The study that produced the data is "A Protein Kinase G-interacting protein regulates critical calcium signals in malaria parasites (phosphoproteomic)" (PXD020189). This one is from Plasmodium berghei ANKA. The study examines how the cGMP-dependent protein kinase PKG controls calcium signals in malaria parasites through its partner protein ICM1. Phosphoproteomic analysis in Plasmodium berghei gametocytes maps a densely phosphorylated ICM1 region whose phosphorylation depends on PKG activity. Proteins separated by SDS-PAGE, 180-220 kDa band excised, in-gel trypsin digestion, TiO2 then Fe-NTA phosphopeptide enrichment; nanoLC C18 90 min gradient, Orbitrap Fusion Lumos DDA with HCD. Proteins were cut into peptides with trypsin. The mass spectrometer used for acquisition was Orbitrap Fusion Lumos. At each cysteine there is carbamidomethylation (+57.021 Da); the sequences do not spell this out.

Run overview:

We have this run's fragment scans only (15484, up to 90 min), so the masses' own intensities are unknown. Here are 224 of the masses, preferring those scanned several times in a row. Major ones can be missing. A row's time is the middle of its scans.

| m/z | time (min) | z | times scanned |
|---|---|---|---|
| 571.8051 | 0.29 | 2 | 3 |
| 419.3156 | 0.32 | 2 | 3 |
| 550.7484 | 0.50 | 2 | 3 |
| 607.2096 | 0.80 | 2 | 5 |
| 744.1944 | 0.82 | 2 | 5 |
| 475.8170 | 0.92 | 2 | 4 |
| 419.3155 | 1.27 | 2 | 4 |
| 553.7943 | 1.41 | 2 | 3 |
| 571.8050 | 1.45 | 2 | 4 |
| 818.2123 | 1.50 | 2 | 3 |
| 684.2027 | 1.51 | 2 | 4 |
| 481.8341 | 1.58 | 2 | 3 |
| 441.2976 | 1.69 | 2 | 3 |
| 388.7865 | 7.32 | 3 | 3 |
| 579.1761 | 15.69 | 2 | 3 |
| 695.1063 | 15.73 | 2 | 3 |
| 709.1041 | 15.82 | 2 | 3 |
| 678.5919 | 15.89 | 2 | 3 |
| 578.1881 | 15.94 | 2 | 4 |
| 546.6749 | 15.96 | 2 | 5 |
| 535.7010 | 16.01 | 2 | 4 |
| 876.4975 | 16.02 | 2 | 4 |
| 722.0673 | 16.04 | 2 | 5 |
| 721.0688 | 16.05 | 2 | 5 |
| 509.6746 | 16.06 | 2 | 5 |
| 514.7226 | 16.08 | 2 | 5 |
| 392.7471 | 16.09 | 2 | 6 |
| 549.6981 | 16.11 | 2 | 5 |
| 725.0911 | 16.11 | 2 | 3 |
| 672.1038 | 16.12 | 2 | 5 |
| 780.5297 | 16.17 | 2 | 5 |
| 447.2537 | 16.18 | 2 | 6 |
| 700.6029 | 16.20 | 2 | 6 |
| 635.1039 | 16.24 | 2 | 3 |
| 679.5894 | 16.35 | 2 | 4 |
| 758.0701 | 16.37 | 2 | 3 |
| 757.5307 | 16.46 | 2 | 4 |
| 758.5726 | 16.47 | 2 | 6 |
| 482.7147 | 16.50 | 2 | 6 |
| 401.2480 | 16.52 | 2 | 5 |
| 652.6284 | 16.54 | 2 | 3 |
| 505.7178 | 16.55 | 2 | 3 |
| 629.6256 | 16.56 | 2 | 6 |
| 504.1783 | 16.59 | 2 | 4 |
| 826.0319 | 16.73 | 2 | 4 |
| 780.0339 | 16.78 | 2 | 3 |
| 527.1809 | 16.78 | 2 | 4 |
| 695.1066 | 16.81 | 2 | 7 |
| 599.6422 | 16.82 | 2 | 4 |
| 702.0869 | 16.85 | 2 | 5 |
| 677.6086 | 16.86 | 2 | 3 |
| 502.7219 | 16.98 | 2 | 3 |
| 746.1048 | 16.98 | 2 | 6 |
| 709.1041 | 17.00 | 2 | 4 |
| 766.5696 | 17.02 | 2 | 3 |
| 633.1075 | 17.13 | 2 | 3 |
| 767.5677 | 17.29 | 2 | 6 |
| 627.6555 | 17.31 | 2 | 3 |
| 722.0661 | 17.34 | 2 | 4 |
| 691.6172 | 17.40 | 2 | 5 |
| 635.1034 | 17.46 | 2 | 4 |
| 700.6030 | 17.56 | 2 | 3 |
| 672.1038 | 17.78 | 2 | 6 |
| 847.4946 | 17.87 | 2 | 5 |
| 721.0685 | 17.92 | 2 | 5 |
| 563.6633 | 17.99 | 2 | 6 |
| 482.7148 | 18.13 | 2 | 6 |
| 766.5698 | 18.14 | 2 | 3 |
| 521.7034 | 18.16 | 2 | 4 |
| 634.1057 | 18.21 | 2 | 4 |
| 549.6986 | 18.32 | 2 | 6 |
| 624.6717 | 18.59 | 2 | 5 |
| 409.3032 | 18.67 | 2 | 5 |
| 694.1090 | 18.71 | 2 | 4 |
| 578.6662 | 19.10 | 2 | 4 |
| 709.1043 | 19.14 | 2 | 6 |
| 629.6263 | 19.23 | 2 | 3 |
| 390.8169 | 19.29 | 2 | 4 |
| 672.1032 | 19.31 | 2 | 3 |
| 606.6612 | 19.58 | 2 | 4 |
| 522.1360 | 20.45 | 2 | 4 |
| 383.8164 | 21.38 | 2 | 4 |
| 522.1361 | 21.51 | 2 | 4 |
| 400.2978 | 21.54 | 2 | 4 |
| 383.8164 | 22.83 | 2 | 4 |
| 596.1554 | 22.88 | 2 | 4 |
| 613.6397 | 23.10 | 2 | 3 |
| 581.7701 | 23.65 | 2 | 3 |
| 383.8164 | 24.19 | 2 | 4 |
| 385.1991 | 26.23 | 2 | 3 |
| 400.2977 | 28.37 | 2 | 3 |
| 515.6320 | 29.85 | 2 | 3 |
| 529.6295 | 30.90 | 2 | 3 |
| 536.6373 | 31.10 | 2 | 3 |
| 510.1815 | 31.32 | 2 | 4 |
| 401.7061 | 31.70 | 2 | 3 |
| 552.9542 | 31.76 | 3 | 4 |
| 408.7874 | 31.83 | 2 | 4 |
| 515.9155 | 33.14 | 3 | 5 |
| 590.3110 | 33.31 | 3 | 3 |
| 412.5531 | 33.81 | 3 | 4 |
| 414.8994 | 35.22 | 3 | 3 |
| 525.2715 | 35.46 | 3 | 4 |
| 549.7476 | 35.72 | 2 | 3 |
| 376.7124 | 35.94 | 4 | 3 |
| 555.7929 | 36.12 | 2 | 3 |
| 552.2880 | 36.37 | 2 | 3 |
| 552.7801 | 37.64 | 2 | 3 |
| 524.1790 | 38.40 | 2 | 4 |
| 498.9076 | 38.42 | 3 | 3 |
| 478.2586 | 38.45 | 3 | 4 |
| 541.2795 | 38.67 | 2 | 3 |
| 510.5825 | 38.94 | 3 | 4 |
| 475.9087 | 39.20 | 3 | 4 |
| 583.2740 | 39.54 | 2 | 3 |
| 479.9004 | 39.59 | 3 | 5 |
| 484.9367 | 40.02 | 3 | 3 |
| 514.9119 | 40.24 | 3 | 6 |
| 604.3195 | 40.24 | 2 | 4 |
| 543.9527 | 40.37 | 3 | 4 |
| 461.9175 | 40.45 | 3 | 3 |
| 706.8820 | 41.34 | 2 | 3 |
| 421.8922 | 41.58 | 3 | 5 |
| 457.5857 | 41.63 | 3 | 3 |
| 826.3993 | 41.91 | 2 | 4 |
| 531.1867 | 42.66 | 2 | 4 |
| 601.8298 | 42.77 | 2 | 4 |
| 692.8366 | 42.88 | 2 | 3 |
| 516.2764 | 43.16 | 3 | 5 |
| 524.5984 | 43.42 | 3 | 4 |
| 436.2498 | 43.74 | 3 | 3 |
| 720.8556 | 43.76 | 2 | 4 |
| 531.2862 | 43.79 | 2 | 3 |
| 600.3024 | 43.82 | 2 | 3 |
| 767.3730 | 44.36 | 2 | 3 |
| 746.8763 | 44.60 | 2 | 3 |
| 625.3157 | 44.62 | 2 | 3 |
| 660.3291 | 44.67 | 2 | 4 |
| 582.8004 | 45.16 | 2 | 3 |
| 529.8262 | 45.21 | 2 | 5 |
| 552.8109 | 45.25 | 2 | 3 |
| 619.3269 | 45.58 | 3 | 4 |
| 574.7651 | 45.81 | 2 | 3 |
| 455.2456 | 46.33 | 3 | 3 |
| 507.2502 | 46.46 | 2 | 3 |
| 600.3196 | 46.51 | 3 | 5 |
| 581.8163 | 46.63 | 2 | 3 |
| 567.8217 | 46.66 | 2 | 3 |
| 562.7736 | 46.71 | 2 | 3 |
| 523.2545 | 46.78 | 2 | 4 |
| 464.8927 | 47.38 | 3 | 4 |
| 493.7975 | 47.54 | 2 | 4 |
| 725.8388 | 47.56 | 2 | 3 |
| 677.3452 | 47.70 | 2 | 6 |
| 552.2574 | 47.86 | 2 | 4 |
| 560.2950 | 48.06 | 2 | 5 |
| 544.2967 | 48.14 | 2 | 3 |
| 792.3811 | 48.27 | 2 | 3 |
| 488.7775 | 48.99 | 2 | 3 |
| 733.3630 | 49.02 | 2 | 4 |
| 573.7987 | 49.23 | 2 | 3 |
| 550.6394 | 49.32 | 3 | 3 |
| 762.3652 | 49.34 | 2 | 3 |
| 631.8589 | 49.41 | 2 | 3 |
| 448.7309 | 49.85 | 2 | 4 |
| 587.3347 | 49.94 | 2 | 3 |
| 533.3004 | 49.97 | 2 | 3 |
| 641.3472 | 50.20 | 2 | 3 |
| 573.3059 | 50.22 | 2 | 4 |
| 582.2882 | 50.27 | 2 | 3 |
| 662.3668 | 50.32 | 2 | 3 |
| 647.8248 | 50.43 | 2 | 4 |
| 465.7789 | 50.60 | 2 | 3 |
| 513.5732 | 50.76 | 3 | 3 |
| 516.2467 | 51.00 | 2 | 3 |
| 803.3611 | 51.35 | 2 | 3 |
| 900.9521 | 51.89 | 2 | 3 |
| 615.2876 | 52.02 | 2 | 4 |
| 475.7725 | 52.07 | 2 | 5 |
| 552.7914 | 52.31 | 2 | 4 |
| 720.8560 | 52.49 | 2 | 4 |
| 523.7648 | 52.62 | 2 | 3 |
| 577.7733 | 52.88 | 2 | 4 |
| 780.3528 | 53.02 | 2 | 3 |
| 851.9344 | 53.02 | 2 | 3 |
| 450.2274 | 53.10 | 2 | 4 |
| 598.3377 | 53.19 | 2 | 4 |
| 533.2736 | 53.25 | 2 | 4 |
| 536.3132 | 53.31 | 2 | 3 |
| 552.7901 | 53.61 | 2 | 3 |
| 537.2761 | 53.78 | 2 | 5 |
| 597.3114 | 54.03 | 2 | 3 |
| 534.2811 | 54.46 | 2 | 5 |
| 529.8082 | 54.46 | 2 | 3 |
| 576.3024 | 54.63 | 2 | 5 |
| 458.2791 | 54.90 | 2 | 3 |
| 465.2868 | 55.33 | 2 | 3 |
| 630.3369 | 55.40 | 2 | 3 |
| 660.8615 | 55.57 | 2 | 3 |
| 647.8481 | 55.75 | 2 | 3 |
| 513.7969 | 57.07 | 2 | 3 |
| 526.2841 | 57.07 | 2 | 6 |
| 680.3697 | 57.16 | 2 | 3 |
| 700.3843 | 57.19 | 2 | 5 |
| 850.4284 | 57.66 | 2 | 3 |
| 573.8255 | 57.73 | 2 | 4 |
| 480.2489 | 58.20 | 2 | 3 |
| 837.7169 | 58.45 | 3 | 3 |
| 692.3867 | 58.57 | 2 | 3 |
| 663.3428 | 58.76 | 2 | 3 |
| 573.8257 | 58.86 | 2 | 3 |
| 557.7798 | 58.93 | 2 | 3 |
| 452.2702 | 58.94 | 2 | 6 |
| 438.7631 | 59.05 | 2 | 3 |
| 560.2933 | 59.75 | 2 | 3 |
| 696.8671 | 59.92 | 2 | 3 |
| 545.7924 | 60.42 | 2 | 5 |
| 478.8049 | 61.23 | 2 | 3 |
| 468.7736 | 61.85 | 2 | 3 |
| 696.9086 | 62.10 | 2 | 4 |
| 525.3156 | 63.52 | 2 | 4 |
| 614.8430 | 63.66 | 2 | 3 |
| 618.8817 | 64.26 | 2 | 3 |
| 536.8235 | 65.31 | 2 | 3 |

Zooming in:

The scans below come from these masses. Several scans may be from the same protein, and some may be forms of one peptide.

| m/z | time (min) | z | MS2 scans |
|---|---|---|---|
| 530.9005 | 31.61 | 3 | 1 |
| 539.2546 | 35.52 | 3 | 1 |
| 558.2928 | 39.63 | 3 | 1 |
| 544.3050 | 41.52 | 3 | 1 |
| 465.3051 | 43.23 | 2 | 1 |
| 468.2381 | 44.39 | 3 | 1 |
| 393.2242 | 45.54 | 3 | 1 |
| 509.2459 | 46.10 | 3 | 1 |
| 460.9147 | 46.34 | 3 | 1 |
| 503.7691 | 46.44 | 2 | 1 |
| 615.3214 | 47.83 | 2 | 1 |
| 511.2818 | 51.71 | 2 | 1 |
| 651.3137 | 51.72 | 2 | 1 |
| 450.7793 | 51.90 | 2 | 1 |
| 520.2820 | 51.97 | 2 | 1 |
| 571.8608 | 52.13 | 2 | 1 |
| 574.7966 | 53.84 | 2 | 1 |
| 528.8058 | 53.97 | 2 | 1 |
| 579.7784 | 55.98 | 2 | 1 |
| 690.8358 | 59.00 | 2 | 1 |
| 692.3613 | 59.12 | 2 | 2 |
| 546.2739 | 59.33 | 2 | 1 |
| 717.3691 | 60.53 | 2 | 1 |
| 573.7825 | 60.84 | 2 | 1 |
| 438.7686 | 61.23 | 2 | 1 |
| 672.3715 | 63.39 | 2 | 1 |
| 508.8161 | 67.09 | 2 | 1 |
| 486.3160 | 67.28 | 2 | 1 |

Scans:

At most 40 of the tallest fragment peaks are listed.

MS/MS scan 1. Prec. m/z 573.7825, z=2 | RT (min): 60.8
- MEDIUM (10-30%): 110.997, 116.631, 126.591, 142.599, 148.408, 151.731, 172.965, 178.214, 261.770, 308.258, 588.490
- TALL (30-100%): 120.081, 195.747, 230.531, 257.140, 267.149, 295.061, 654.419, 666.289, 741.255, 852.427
Sequence: FFFSSDLQR
Chance of being right: 0.55
Competing matches: nothing close
From: Cation transporting ATPase, putative (PBANKA_0211900, A0A509AGS0), if the peptide is right
Annotated peaks:
- 120.081: imm F
- 852.427: y7
- 267.149: a2
- 257.140: y4-H2O++

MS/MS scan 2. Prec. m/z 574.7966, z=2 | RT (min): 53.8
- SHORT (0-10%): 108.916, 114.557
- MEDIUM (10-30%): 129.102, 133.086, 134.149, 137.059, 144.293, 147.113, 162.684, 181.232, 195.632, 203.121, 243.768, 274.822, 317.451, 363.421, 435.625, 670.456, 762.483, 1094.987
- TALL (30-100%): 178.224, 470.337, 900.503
Sequence: TM(+15.99)DDSLPLIK
Chance of being right: 0.90
Competing matches: nothing close
From: Cation transporting ATPase, putative (PBANKA_0211900, A0A509AGS0)
Annotated peaks:
- 470.337: y4
- 900.503: y8
- 129.102: y1-H2O
- 147.113: y1
- 670.456: y6

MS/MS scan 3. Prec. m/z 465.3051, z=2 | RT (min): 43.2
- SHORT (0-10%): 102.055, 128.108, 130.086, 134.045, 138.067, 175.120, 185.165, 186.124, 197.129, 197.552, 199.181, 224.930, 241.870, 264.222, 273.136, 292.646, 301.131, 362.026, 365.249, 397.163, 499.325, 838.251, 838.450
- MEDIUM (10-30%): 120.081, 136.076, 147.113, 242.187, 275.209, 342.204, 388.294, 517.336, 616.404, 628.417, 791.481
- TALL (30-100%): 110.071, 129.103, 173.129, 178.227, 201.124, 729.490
Sequence: SILVELKK
Chance of being right: 0.99
Competing matches: nothing close
From: Cation transporting ATPase, putative (PBANKA_0211900, A0A509AGS0)
Annotated peaks:
- 173.129: a2
- 729.490: y6
- 129.103: y1-H2O
- 201.124: b2
- 616.404: y5
- 388.294: y3
- 342.204: internal-LVE
- 242.187: internal-LK
- 147.113: y1
- 517.336: y4
- 275.209: y2
- 365.249: y6++
- 130.086: y1-NH3
- 499.325: y4-H2O
- 102.055: imm E

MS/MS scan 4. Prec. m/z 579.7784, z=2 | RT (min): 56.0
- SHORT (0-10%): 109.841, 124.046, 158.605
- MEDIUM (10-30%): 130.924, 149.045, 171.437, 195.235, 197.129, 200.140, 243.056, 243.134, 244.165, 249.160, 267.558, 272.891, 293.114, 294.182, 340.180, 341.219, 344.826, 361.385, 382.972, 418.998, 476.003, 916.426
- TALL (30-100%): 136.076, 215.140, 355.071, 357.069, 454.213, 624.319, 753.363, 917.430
Sequence: ELYEGICFK
Chance of being right: 0.99
Competing matches: nothing close
From: Cation transporting ATPase, putative (PBANKA_0211900, A0A509AGS0)
Annotated peaks:
- 136.076: imm Y
- 215.140: a2
- 624.319: y5
- 454.213: y3
- 753.363: y6
- 916.426: y7
- 293.114: internal-YE
- 294.182: y2
- 243.134: b2

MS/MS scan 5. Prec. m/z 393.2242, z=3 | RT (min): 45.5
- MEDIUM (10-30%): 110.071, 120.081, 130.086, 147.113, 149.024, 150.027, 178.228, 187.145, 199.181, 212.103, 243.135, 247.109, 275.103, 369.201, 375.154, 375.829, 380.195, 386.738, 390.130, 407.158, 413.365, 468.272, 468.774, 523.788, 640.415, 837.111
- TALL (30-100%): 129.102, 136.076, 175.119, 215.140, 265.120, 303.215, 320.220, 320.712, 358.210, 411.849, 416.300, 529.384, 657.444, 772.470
Sequence: LEYDQIIKR
Chance of being right: 0.99
Competing matches: nothing close
From: Exportin-7, putative (PBANKA_0811300, A0A509AKR9)
Annotated peaks:
- 136.076: imm Y
- 416.300: y3
- 657.444: y5
- 772.470: y6
- 215.140: a2
- 529.384: y4
- 175.119: y1
- 320.712: y5-NH3++
- 303.215: y2
- 640.415: y5-NH3
- 386.738: y6++
- 407.158: internal-YDQ
- 243.135: b2
- 523.788: y8-H2O++
- 468.272: y7++

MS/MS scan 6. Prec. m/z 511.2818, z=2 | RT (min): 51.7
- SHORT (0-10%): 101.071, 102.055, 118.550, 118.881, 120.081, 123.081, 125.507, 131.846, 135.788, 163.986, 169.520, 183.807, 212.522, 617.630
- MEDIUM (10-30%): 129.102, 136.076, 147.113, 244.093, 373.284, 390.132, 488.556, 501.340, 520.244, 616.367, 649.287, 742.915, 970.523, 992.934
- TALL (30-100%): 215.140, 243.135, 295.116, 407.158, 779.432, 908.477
Against scan 5, this peptide measures about 156.10 Da lighter. The peaks in common include scan 5's b2. Moved by the same mass: scan 5's y2 to 147.113 (y1 here), y4 to 373.284 (y3 here), y5 to 501.340 (y4 here), y6 to 616.367 (y5 here).
Sequence: LEYDQIIK
Chance of being right: 0.99
Competing matches: nothing close
From: Exportin-7, putative (PBANKA_0811300, A0A509AKR9)
Annotated peaks:
- 215.140: a2
- 779.432: y6
- 243.135: b2
- 407.158: internal-YDQ
- 908.477: y7
- 136.076: imm Y
- 147.113: y1
- 649.287: b5
- 520.244: internal-YDQI
- 616.367: y5
- 501.340: y4
- 129.102: y1-H2O
- 373.284: y3
- 244.093: internal-DQ
- 101.071: imm Q
- 102.055: imm E

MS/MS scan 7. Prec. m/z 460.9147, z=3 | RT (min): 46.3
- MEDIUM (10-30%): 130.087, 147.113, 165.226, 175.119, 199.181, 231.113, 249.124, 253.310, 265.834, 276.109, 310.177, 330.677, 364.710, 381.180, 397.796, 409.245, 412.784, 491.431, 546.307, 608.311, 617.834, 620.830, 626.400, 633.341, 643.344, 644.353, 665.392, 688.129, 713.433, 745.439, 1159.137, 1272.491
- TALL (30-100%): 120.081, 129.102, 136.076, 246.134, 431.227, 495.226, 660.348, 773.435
Sequence: IREFNLINSM(+15.99)K
Chance of being right: 0.99
Competing matches: nothing close
From: Cation transporting ATPase, putative (PBANKA_0211900, A0A509AGS0)
Annotated peaks:
- 660.348: b5
- 120.081: imm F
- 495.226: y4
- 773.435: b6
- 431.227: y4-CH4SO
- 129.102: y1-H2O
- 147.113: y1
- 745.439: a6
- 608.311: y5
- 130.087: y1-NH3
- 546.307: b4
- 330.677: b5++
- 381.180: y3

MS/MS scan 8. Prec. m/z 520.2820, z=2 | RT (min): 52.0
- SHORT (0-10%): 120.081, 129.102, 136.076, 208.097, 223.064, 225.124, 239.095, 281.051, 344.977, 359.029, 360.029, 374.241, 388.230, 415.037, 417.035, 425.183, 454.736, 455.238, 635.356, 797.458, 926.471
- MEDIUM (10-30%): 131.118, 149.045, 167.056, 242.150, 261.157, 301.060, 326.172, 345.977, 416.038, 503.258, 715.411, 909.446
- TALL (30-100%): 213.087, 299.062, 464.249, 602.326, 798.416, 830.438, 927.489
Sequence: LQYNFIGGK
Chance of being right: 0.95
Competing matches: nothing close
From: Exportin-7, putative (PBANKA_0811300, A0A509AKR9)
Annotated peaks:
- 798.416: y7
- 261.157: y3
- 242.150: b2
- 909.446: y8-NH3
- 374.241: y4
- 120.081: imm F
- 926.471: y8
- 129.102: y1-H2O
- 225.124: b2-NH3
- 635.356: y6
- 136.076: imm Y
Likely co-fragmented peptide: IPDIVDNVR, charge 2, m/z 520.79; its peaks: b3 326.172, y3 388.230, y4 503.258, y5 602.326, y6 715.411, y7 830.438, y8 927.489

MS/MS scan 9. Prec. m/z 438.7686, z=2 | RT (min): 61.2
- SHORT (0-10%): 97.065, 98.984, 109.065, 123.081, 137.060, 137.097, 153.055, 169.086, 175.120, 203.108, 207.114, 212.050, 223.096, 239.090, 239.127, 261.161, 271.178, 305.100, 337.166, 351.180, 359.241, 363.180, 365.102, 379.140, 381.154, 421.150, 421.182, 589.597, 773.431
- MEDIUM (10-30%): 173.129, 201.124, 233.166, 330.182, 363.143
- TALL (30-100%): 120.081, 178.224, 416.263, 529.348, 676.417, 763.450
Sequence: LSFIGALR
Chance of being right: 0.99
Competing matches: nothing close
From: Exportin-7, putative (PBANKA_0811300, A0A509AKR9)
Annotated peaks:
- 416.263: y4
- 120.081: imm F
- 676.417: y6
- 763.450: y7
- 529.348: y5
- 173.129: a2
- 233.166: internal-FI-CO
- 201.124: b2
- 330.182: b3-H2O
- 175.120: y1
- 261.161: internal-FI
- 359.241: y3
- 271.178: y2-NH3

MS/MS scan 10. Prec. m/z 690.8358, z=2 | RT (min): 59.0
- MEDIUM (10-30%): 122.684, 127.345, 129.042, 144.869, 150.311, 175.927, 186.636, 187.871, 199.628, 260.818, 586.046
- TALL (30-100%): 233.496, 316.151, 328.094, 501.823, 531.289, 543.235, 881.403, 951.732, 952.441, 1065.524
Sequence: SDIIACACFPVK
Chance of being right: 0.90
Competing matches: nothing close
From: Phosphoinositide phospholipase C (PBANKA_1211900, A0A509ATV4)
Annotated peaks:
- 952.441: y8
- 316.151: b3
- 1065.524: y9
- 881.403: y7

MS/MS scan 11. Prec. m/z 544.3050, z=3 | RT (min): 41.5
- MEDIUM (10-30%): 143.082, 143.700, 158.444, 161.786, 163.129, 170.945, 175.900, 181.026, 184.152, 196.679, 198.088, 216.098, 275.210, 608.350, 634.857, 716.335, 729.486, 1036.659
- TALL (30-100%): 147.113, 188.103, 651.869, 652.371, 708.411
Sequence: NTISNEDKIDILKK
Chance of being right: 0.90
Competing matches: nothing close
From: Cation transporting ATPase, putative (PBANKA_0211900, A0A509AGS0)
Annotated peaks:
- 652.371: y11++ isotope
- 651.869: y11++
- 708.411: y12++
- 147.113: y1
- 188.103: a2
- 198.088: b2-H2O
- 216.098: b2
- 608.350: y10++
- 729.486: y6
- 275.210: y2

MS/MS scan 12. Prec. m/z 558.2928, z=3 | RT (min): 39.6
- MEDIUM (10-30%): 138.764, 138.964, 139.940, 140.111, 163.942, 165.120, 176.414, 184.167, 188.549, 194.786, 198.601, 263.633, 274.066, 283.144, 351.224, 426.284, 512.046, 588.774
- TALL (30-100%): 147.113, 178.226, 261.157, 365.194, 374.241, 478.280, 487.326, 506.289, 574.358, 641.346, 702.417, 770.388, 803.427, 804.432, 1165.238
Sequence: INHIYESNQSIINK
Chance of being right: 0.99
Competing matches: nothing close
From: Cation transporting ATPase, putative (PBANKA_0211900, A0A509AGS0)
Annotated peaks:
- 365.194: b3
- 574.358: y5
- 261.157: y2
- 374.241: y3
- 641.346: b5
- 478.280: b4
- 770.388: b6
- 702.417: y6
- 487.326: y4
- 147.113: y1

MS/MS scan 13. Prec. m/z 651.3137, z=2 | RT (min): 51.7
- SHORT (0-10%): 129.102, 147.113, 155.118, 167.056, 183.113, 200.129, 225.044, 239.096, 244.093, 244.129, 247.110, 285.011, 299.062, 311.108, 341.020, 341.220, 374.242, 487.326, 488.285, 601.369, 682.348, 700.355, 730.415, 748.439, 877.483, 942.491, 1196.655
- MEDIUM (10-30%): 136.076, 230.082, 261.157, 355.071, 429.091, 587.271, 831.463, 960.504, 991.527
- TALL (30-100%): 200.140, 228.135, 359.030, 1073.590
Sequence: YM(+15.99)NEFLGGINK
Chance of being right: 0.99
Competing matches: nothing close
From: Exportin-7, putative (PBANKA_0811300, A0A509AKR9)
Annotated peaks:
- 261.157: y2
- 991.527: y9
- 136.076: imm Y
- 488.285: y5
- 374.242: y3
- 748.439: y7
- 601.369: y6
- 129.102: y1-H2O
- 244.129: y2-NH3
- 877.483: y8
- 311.108: b2
- 147.113: y1
- 247.110: b2-CH4SO
Likely co-fragmented peptide: NIIETNELINK, charge 2, m/z 650.86; its peaks: b2 228.135, b3 341.220, y4 487.326, y6 730.415, y7 831.463, y8 960.504, y9 1073.590

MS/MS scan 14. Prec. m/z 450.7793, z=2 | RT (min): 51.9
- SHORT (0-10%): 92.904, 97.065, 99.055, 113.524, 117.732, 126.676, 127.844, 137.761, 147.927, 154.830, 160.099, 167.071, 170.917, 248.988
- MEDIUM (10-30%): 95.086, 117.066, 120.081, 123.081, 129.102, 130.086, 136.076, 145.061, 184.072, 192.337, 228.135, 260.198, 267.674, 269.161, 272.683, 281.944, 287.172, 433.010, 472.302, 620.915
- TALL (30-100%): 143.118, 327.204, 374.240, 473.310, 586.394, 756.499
Sequence: GSGILVNLK
Chance of being right: 0.99
Competing matches: nothing close
From: Phosphoinositide phospholipase C (PBANKA_1211900, A0A509ATV4)
Annotated peaks:
- 586.394: y5
- 473.310: y4
- 374.240: y3
- 327.204: internal-LVN
- 756.499: y7
- 129.102: y1-H2O
- 260.198: y2
- 184.072: b3-H2O
- 117.066: a2
- 228.135: internal-NL
- 130.086: y1-NH3
- 145.061: b2

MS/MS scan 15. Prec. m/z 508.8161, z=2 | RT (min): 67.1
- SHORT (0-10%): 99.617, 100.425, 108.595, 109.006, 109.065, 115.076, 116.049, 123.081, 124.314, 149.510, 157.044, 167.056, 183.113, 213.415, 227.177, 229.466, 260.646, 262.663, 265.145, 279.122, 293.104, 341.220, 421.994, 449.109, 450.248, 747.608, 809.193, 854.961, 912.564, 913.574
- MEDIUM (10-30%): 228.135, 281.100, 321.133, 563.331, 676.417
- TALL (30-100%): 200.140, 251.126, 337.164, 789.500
Sequence: NIIIIGFAR
Chance of being right: 0.99
Competing matches: nothing close
From: glucose-6-phosphate dehydrogenase (NADP(+)) (PBANKA_1317500, A0A509AWB3)
Annotated peaks:
- 789.500: y7
- 200.140: a2
- 676.417: y6
- 228.135: b2
- 563.331: y5
- 341.220: b3
- 450.248: y4

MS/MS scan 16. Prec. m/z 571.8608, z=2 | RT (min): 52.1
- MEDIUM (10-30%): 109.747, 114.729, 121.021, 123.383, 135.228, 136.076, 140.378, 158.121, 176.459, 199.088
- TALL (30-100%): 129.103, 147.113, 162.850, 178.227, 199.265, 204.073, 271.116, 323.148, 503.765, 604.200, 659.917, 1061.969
Sequence: unknown

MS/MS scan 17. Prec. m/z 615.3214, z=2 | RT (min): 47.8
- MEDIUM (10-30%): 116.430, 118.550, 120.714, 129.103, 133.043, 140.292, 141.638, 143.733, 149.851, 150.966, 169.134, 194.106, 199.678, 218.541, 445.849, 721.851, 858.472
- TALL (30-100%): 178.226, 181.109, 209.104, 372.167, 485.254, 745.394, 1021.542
Sequence: HAYLPVCIEK
Chance of being right: 0.90
Competing matches: nothing close
From: Phosphoinositide phospholipase C (PBANKA_1211900, A0A509ATV4)
Annotated peaks:
- 209.104: b2
- 745.394: y6
- 485.254: b4
- 1021.542: y8
- 181.109: a2
- 372.167: b3
- 858.472: y7
- 133.043: imm C(cam)
- 129.103: y1-H2O

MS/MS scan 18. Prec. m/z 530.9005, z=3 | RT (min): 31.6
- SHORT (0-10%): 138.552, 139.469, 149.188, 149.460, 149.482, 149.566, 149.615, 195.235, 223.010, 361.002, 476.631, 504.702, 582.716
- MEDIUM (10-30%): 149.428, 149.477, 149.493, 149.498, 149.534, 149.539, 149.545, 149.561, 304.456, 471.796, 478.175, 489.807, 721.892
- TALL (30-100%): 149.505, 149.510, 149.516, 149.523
Sequence: unknown

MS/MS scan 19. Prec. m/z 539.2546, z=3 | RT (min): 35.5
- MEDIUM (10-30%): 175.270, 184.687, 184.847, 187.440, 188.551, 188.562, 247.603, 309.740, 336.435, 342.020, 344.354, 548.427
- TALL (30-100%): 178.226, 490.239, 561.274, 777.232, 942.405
Sequence: LM(+15.99)DHIDSNLASNNR
Chance of being right: 0.60
Competing matches: nothing close
From: Exportin-7, putative (PBANKA_0811300, A0A509AKR9), if the peptide is right
Annotated peaks:
- 490.239: y4
- 561.274: y5
- 942.405: b8

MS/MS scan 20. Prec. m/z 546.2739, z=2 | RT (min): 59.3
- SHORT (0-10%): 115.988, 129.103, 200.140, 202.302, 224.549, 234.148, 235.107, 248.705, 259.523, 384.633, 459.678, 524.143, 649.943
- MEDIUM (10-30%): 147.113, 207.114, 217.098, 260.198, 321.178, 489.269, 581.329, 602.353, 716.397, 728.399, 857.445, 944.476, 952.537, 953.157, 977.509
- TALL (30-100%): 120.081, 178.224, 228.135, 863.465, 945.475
Sequence: FSEFFISSK
Chance of being right: 0.99
Competing matches: nothing close
From: Cation transporting ATPase, putative (PBANKA_0211900, A0A509AGS0)
Annotated peaks:
- 120.081: imm F
- 321.178: y3
- 207.114: a2
- 728.399: y6
- 857.445: y7
- 944.476: y8
- 217.098: b2-H2O
- 147.113: y1
- 581.329: y5
- 235.107: b2
- 234.148: y2
- 129.103: y1-H2O
Likely co-fragmented peptide: INFNLNDIK, charge 2, m/z 545.80; its peaks: b2 228.135, y2 260.198, y4 489.269, y5 602.353, y6 716.397, y7 863.465, y8 977.509

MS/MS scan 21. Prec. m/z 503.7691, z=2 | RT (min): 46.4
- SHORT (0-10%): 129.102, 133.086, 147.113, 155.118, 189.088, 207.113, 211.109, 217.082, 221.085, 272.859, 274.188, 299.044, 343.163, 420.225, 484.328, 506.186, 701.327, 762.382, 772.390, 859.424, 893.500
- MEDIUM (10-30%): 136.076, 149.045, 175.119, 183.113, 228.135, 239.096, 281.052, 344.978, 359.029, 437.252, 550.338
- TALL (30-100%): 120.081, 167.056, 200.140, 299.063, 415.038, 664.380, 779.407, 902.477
Sequence: NLDNIYVR
Chance of being right: 0.99
Competing matches: nothing close
From: Cation transporting ATPase, putative (PBANKA_0211900, A0A509AGS0)
Annotated peaks:
- 779.407: y6
- 200.140: a2
- 664.380: y5
- 437.252: y3
- 175.119: y1
- 228.135: b2
- 136.076: imm Y
- 550.338: y4
- 343.163: b3
- 274.188: y2
- 211.109: b2-NH3
- 762.382: y6-NH3
- 420.225: y3-NH3

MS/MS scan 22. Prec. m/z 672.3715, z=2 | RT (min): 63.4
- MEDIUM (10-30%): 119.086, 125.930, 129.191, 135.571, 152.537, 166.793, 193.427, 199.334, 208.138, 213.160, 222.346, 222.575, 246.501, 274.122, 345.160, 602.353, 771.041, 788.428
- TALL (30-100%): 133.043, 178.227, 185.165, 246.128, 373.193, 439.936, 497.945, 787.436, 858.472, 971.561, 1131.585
Sequence: VICLAANILDNK
Chance of being right: 0.90
Competing matches: nothing close
From: Cation transporting ATPase, putative (PBANKA_0211900, A0A509AGS0)
Annotated peaks:
- 858.472: y8
- 185.165: a2
- 1131.585: y10
- 787.436: y7
- 373.193: b3
- 246.128: internal-IC-CO
- 971.561: y9
- 133.043: imm C(cam)
- 274.122: internal-IC
- 213.160: b2
- 345.160: internal-CLA
- 602.353: y5

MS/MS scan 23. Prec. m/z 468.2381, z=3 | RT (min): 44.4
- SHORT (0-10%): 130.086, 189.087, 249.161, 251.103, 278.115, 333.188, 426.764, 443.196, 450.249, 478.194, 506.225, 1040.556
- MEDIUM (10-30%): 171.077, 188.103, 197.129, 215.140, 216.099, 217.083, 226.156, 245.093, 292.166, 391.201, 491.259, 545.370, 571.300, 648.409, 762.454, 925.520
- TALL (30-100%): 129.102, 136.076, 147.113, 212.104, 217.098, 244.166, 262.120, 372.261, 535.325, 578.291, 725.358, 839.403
Sequence: FNTDYNLYKPK
Chance of being right: 0.99
Competing matches: nothing close
From: Cation transporting ATPase, putative (PBANKA_0211900, A0A509AGS0)
Annotated peaks:
- 244.166: y2
- 136.076: imm Y
- 129.102: y1-H2O
- 535.325: y4
- 372.261: y3
- 262.120: b2
- 147.113: y1
- 226.156: y2-H2O
- 648.409: y5
- 245.093: b2-NH3
- 762.454: y6
- 292.166: internal-YK
- 925.520: y7
- 217.083: internal-TD
- 216.099: internal-NT
- 391.201: internal-YNL
- 188.103: internal-NT-CO
- 571.300: y9++
- 130.086: y1-NH3
- 506.225: internal-DYNL
- 278.115: internal-YN
- 478.194: b4
- 189.087: internal-TD-CO

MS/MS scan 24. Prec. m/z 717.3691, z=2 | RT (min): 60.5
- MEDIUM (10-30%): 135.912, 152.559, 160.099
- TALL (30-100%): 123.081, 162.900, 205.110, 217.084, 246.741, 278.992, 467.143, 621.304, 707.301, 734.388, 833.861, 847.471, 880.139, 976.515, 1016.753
Sequence: SEQLELISNLCK
Chance of being right: 0.90
Competing matches: nothing close
From: Exportin-7, putative (PBANKA_0811300, A0A509AKR9)
Annotated peaks:
- 621.304: y5
- 976.515: y8
- 847.471: y7
- 734.388: y6
- 217.084: b2

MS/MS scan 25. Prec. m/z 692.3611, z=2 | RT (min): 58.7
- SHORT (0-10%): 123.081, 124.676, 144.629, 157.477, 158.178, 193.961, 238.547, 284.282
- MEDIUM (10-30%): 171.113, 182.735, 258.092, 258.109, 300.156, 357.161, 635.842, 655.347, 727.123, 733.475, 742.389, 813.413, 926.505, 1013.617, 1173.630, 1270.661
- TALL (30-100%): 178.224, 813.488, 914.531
Sequence: LGEASIASPFTYK
Chance of being right: 0.99
Competing matches: nothing close
From: Cation transporting ATPase, putative (PBANKA_0211900, A0A509AGS0)
Annotated peaks:
- 813.413: y7
- 926.505: y8
- 300.156: b3
- 655.347: y5
- 171.113: b2
- 742.389: y6
- 258.109: internal-GEA

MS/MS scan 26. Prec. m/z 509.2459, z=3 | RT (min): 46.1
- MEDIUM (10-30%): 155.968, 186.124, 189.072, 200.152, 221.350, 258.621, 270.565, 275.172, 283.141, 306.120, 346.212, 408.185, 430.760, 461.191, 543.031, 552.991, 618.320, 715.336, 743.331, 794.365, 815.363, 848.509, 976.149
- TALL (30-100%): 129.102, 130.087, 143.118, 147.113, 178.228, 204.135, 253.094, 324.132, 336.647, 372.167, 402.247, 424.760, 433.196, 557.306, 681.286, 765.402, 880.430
Sequence: unassigned

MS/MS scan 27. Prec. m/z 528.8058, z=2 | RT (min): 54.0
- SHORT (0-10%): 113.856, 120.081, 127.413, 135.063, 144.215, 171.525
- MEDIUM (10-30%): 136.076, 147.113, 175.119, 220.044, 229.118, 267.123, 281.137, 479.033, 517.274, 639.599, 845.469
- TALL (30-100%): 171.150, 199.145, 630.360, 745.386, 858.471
Sequence: VVLDIENVR
Chance of being right: 0.99
Competing matches: nothing close
From: peptidylprolyl isomerase (PBANKA_1109800, A0A509AS75)
Annotated peaks:
- 858.471: y7
- 171.150: a2
- 199.145: b2
- 745.386: y6
- 630.360: y5
- 175.119: y1
- 517.274: y4
- 229.118: internal-LD

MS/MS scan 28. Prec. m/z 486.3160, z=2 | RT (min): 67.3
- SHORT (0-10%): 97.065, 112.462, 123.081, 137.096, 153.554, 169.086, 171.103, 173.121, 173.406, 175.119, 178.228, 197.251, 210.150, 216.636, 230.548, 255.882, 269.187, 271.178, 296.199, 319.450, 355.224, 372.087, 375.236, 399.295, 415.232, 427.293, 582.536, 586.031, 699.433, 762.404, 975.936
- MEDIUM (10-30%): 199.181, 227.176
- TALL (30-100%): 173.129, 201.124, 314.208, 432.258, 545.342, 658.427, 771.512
Sequence: SLILLGSLR
Chance of being right: 0.99
Competing matches: nothing close
From: Exportin-7, putative (PBANKA_0811300, A0A509AKR9)
Annotated peaks:
- 545.342: y5
- 658.427: y6
- 201.124: b2
- 173.129: a2
- 432.258: y4
- 771.512: y7
- 314.208: b3
- 199.181: internal-LI-CO
- 227.176: internal-LI
- 175.119: y1
- 427.293: b4
- 375.236: y3
- 415.232: y4-NH3
- 399.295: a4
- 296.199: b3-H2O
- 271.178: y2-NH3

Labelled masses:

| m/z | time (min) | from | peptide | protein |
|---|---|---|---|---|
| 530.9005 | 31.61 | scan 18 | unassigned | - |
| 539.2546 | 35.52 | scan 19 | LM(+15.99)DHIDSNLASNNR (uncertain) | Exportin-7, putative (A0A509AKR9), if the peptide is right |
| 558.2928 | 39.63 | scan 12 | INHIYESNQSIINK | Cation transporting ATPase, putative (A0A509AGS0) |
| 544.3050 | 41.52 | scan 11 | NTISNEDKIDILKK | Cation transporting ATPase, putative (A0A509AGS0) |
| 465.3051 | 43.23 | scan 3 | SILVELKK | Cation transporting ATPase, putative (A0A509AGS0) |
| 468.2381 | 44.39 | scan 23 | FNTDYNLYKPK | Cation transporting ATPase, putative (A0A509AGS0) |
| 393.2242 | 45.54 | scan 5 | LEYDQIIKR | Exportin-7, putative (A0A509AKR9) |
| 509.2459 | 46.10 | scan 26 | unassigned | - |
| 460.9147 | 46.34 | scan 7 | IREFNLINSM(+15.99)K | Cation transporting ATPase, putative (A0A509AGS0) |
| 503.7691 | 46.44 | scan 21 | NLDNIYVR | Cation transporting ATPase, putative (A0A509AGS0) |
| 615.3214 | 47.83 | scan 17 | HAYLPVCIEK | Phosphoinositide phospholipase C (A0A509ATV4) |
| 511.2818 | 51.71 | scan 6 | LEYDQIIK | Exportin-7, putative (A0A509AKR9) |
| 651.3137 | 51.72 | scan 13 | YM(+15.99)NEFLGGINK | Exportin-7, putative (A0A509AKR9) |
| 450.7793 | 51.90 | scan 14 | GSGILVNLK | Phosphoinositide phospholipase C (A0A509ATV4) |
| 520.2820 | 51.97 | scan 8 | LQYNFIGGK | Exportin-7, putative (A0A509AKR9) |
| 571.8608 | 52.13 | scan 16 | unassigned | - |
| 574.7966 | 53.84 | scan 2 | TM(+15.99)DDSLPLIK | Cation transporting ATPase, putative (A0A509AGS0) |
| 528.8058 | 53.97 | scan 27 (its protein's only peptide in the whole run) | VVLDIENVR | peptidylprolyl isomerase (A0A509AS75) (rests on one peptide) |
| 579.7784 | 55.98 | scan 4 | ELYEGICFK | Cation transporting ATPase, putative (A0A509AGS0) |
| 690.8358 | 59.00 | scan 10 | SDIIACACFPVK | Phosphoinositide phospholipase C (A0A509ATV4) |
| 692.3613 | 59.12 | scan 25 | LGEASIASPFTYK | Cation transporting ATPase, putative (A0A509AGS0) |
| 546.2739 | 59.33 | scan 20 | FSEFFISSK | Cation transporting ATPase, putative (A0A509AGS0) |
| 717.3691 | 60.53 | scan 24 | SEQLELISNLCK | Exportin-7, putative (A0A509AKR9) |
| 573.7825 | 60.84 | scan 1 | FFFSSDLQR (uncertain) | Cation transporting ATPase, putative (A0A509AGS0), if the peptide is right |
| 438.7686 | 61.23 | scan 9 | LSFIGALR | Exportin-7, putative (A0A509AKR9) |
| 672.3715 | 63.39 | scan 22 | VICLAANILDNK | Cation transporting ATPase, putative (A0A509AGS0) |
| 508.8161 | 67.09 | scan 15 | NIIIIGFAR | glucose-6-phosphate dehydrogenase (NADP(+)) (A0A509AWB3) |
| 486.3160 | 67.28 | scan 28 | SLILLGSLR | Exportin-7, putative (A0A509AKR9) |

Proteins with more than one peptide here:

- Scans 2, 3, 4, 7, 11, 12, 20, 21, 22, 23 and 25: 11 peptides of Cation transporting ATPase, putative (PBANKA_0211900, A0A509AGS0). These scans cover residues 217-235, 325-333, 471-481, 765-778, 821-828, 848-856, 1013-1024, 1138-1151 and 1386-1408 of its 1650 residues. Scan 1 may belong here too.
- Scans 5, 6, 8, 9, 13, 24 and 28: 7 peptides of Exportin-7, putative (PBANKA_0811300, A0A509AKR9). These scans cover residues 287-295, 308-318, 491-511, 685-693 and 807-814 of its 1160 residues. Scan 19 may belong here too.
- Scans 10, 14 and 17: 3 peptides of Phosphoinositide phospholipase C (PBANKA_1211900, A0A509ATV4). These scans cover residues 88-97, 1296-1307 and 1328-1336 of its 1344 residues.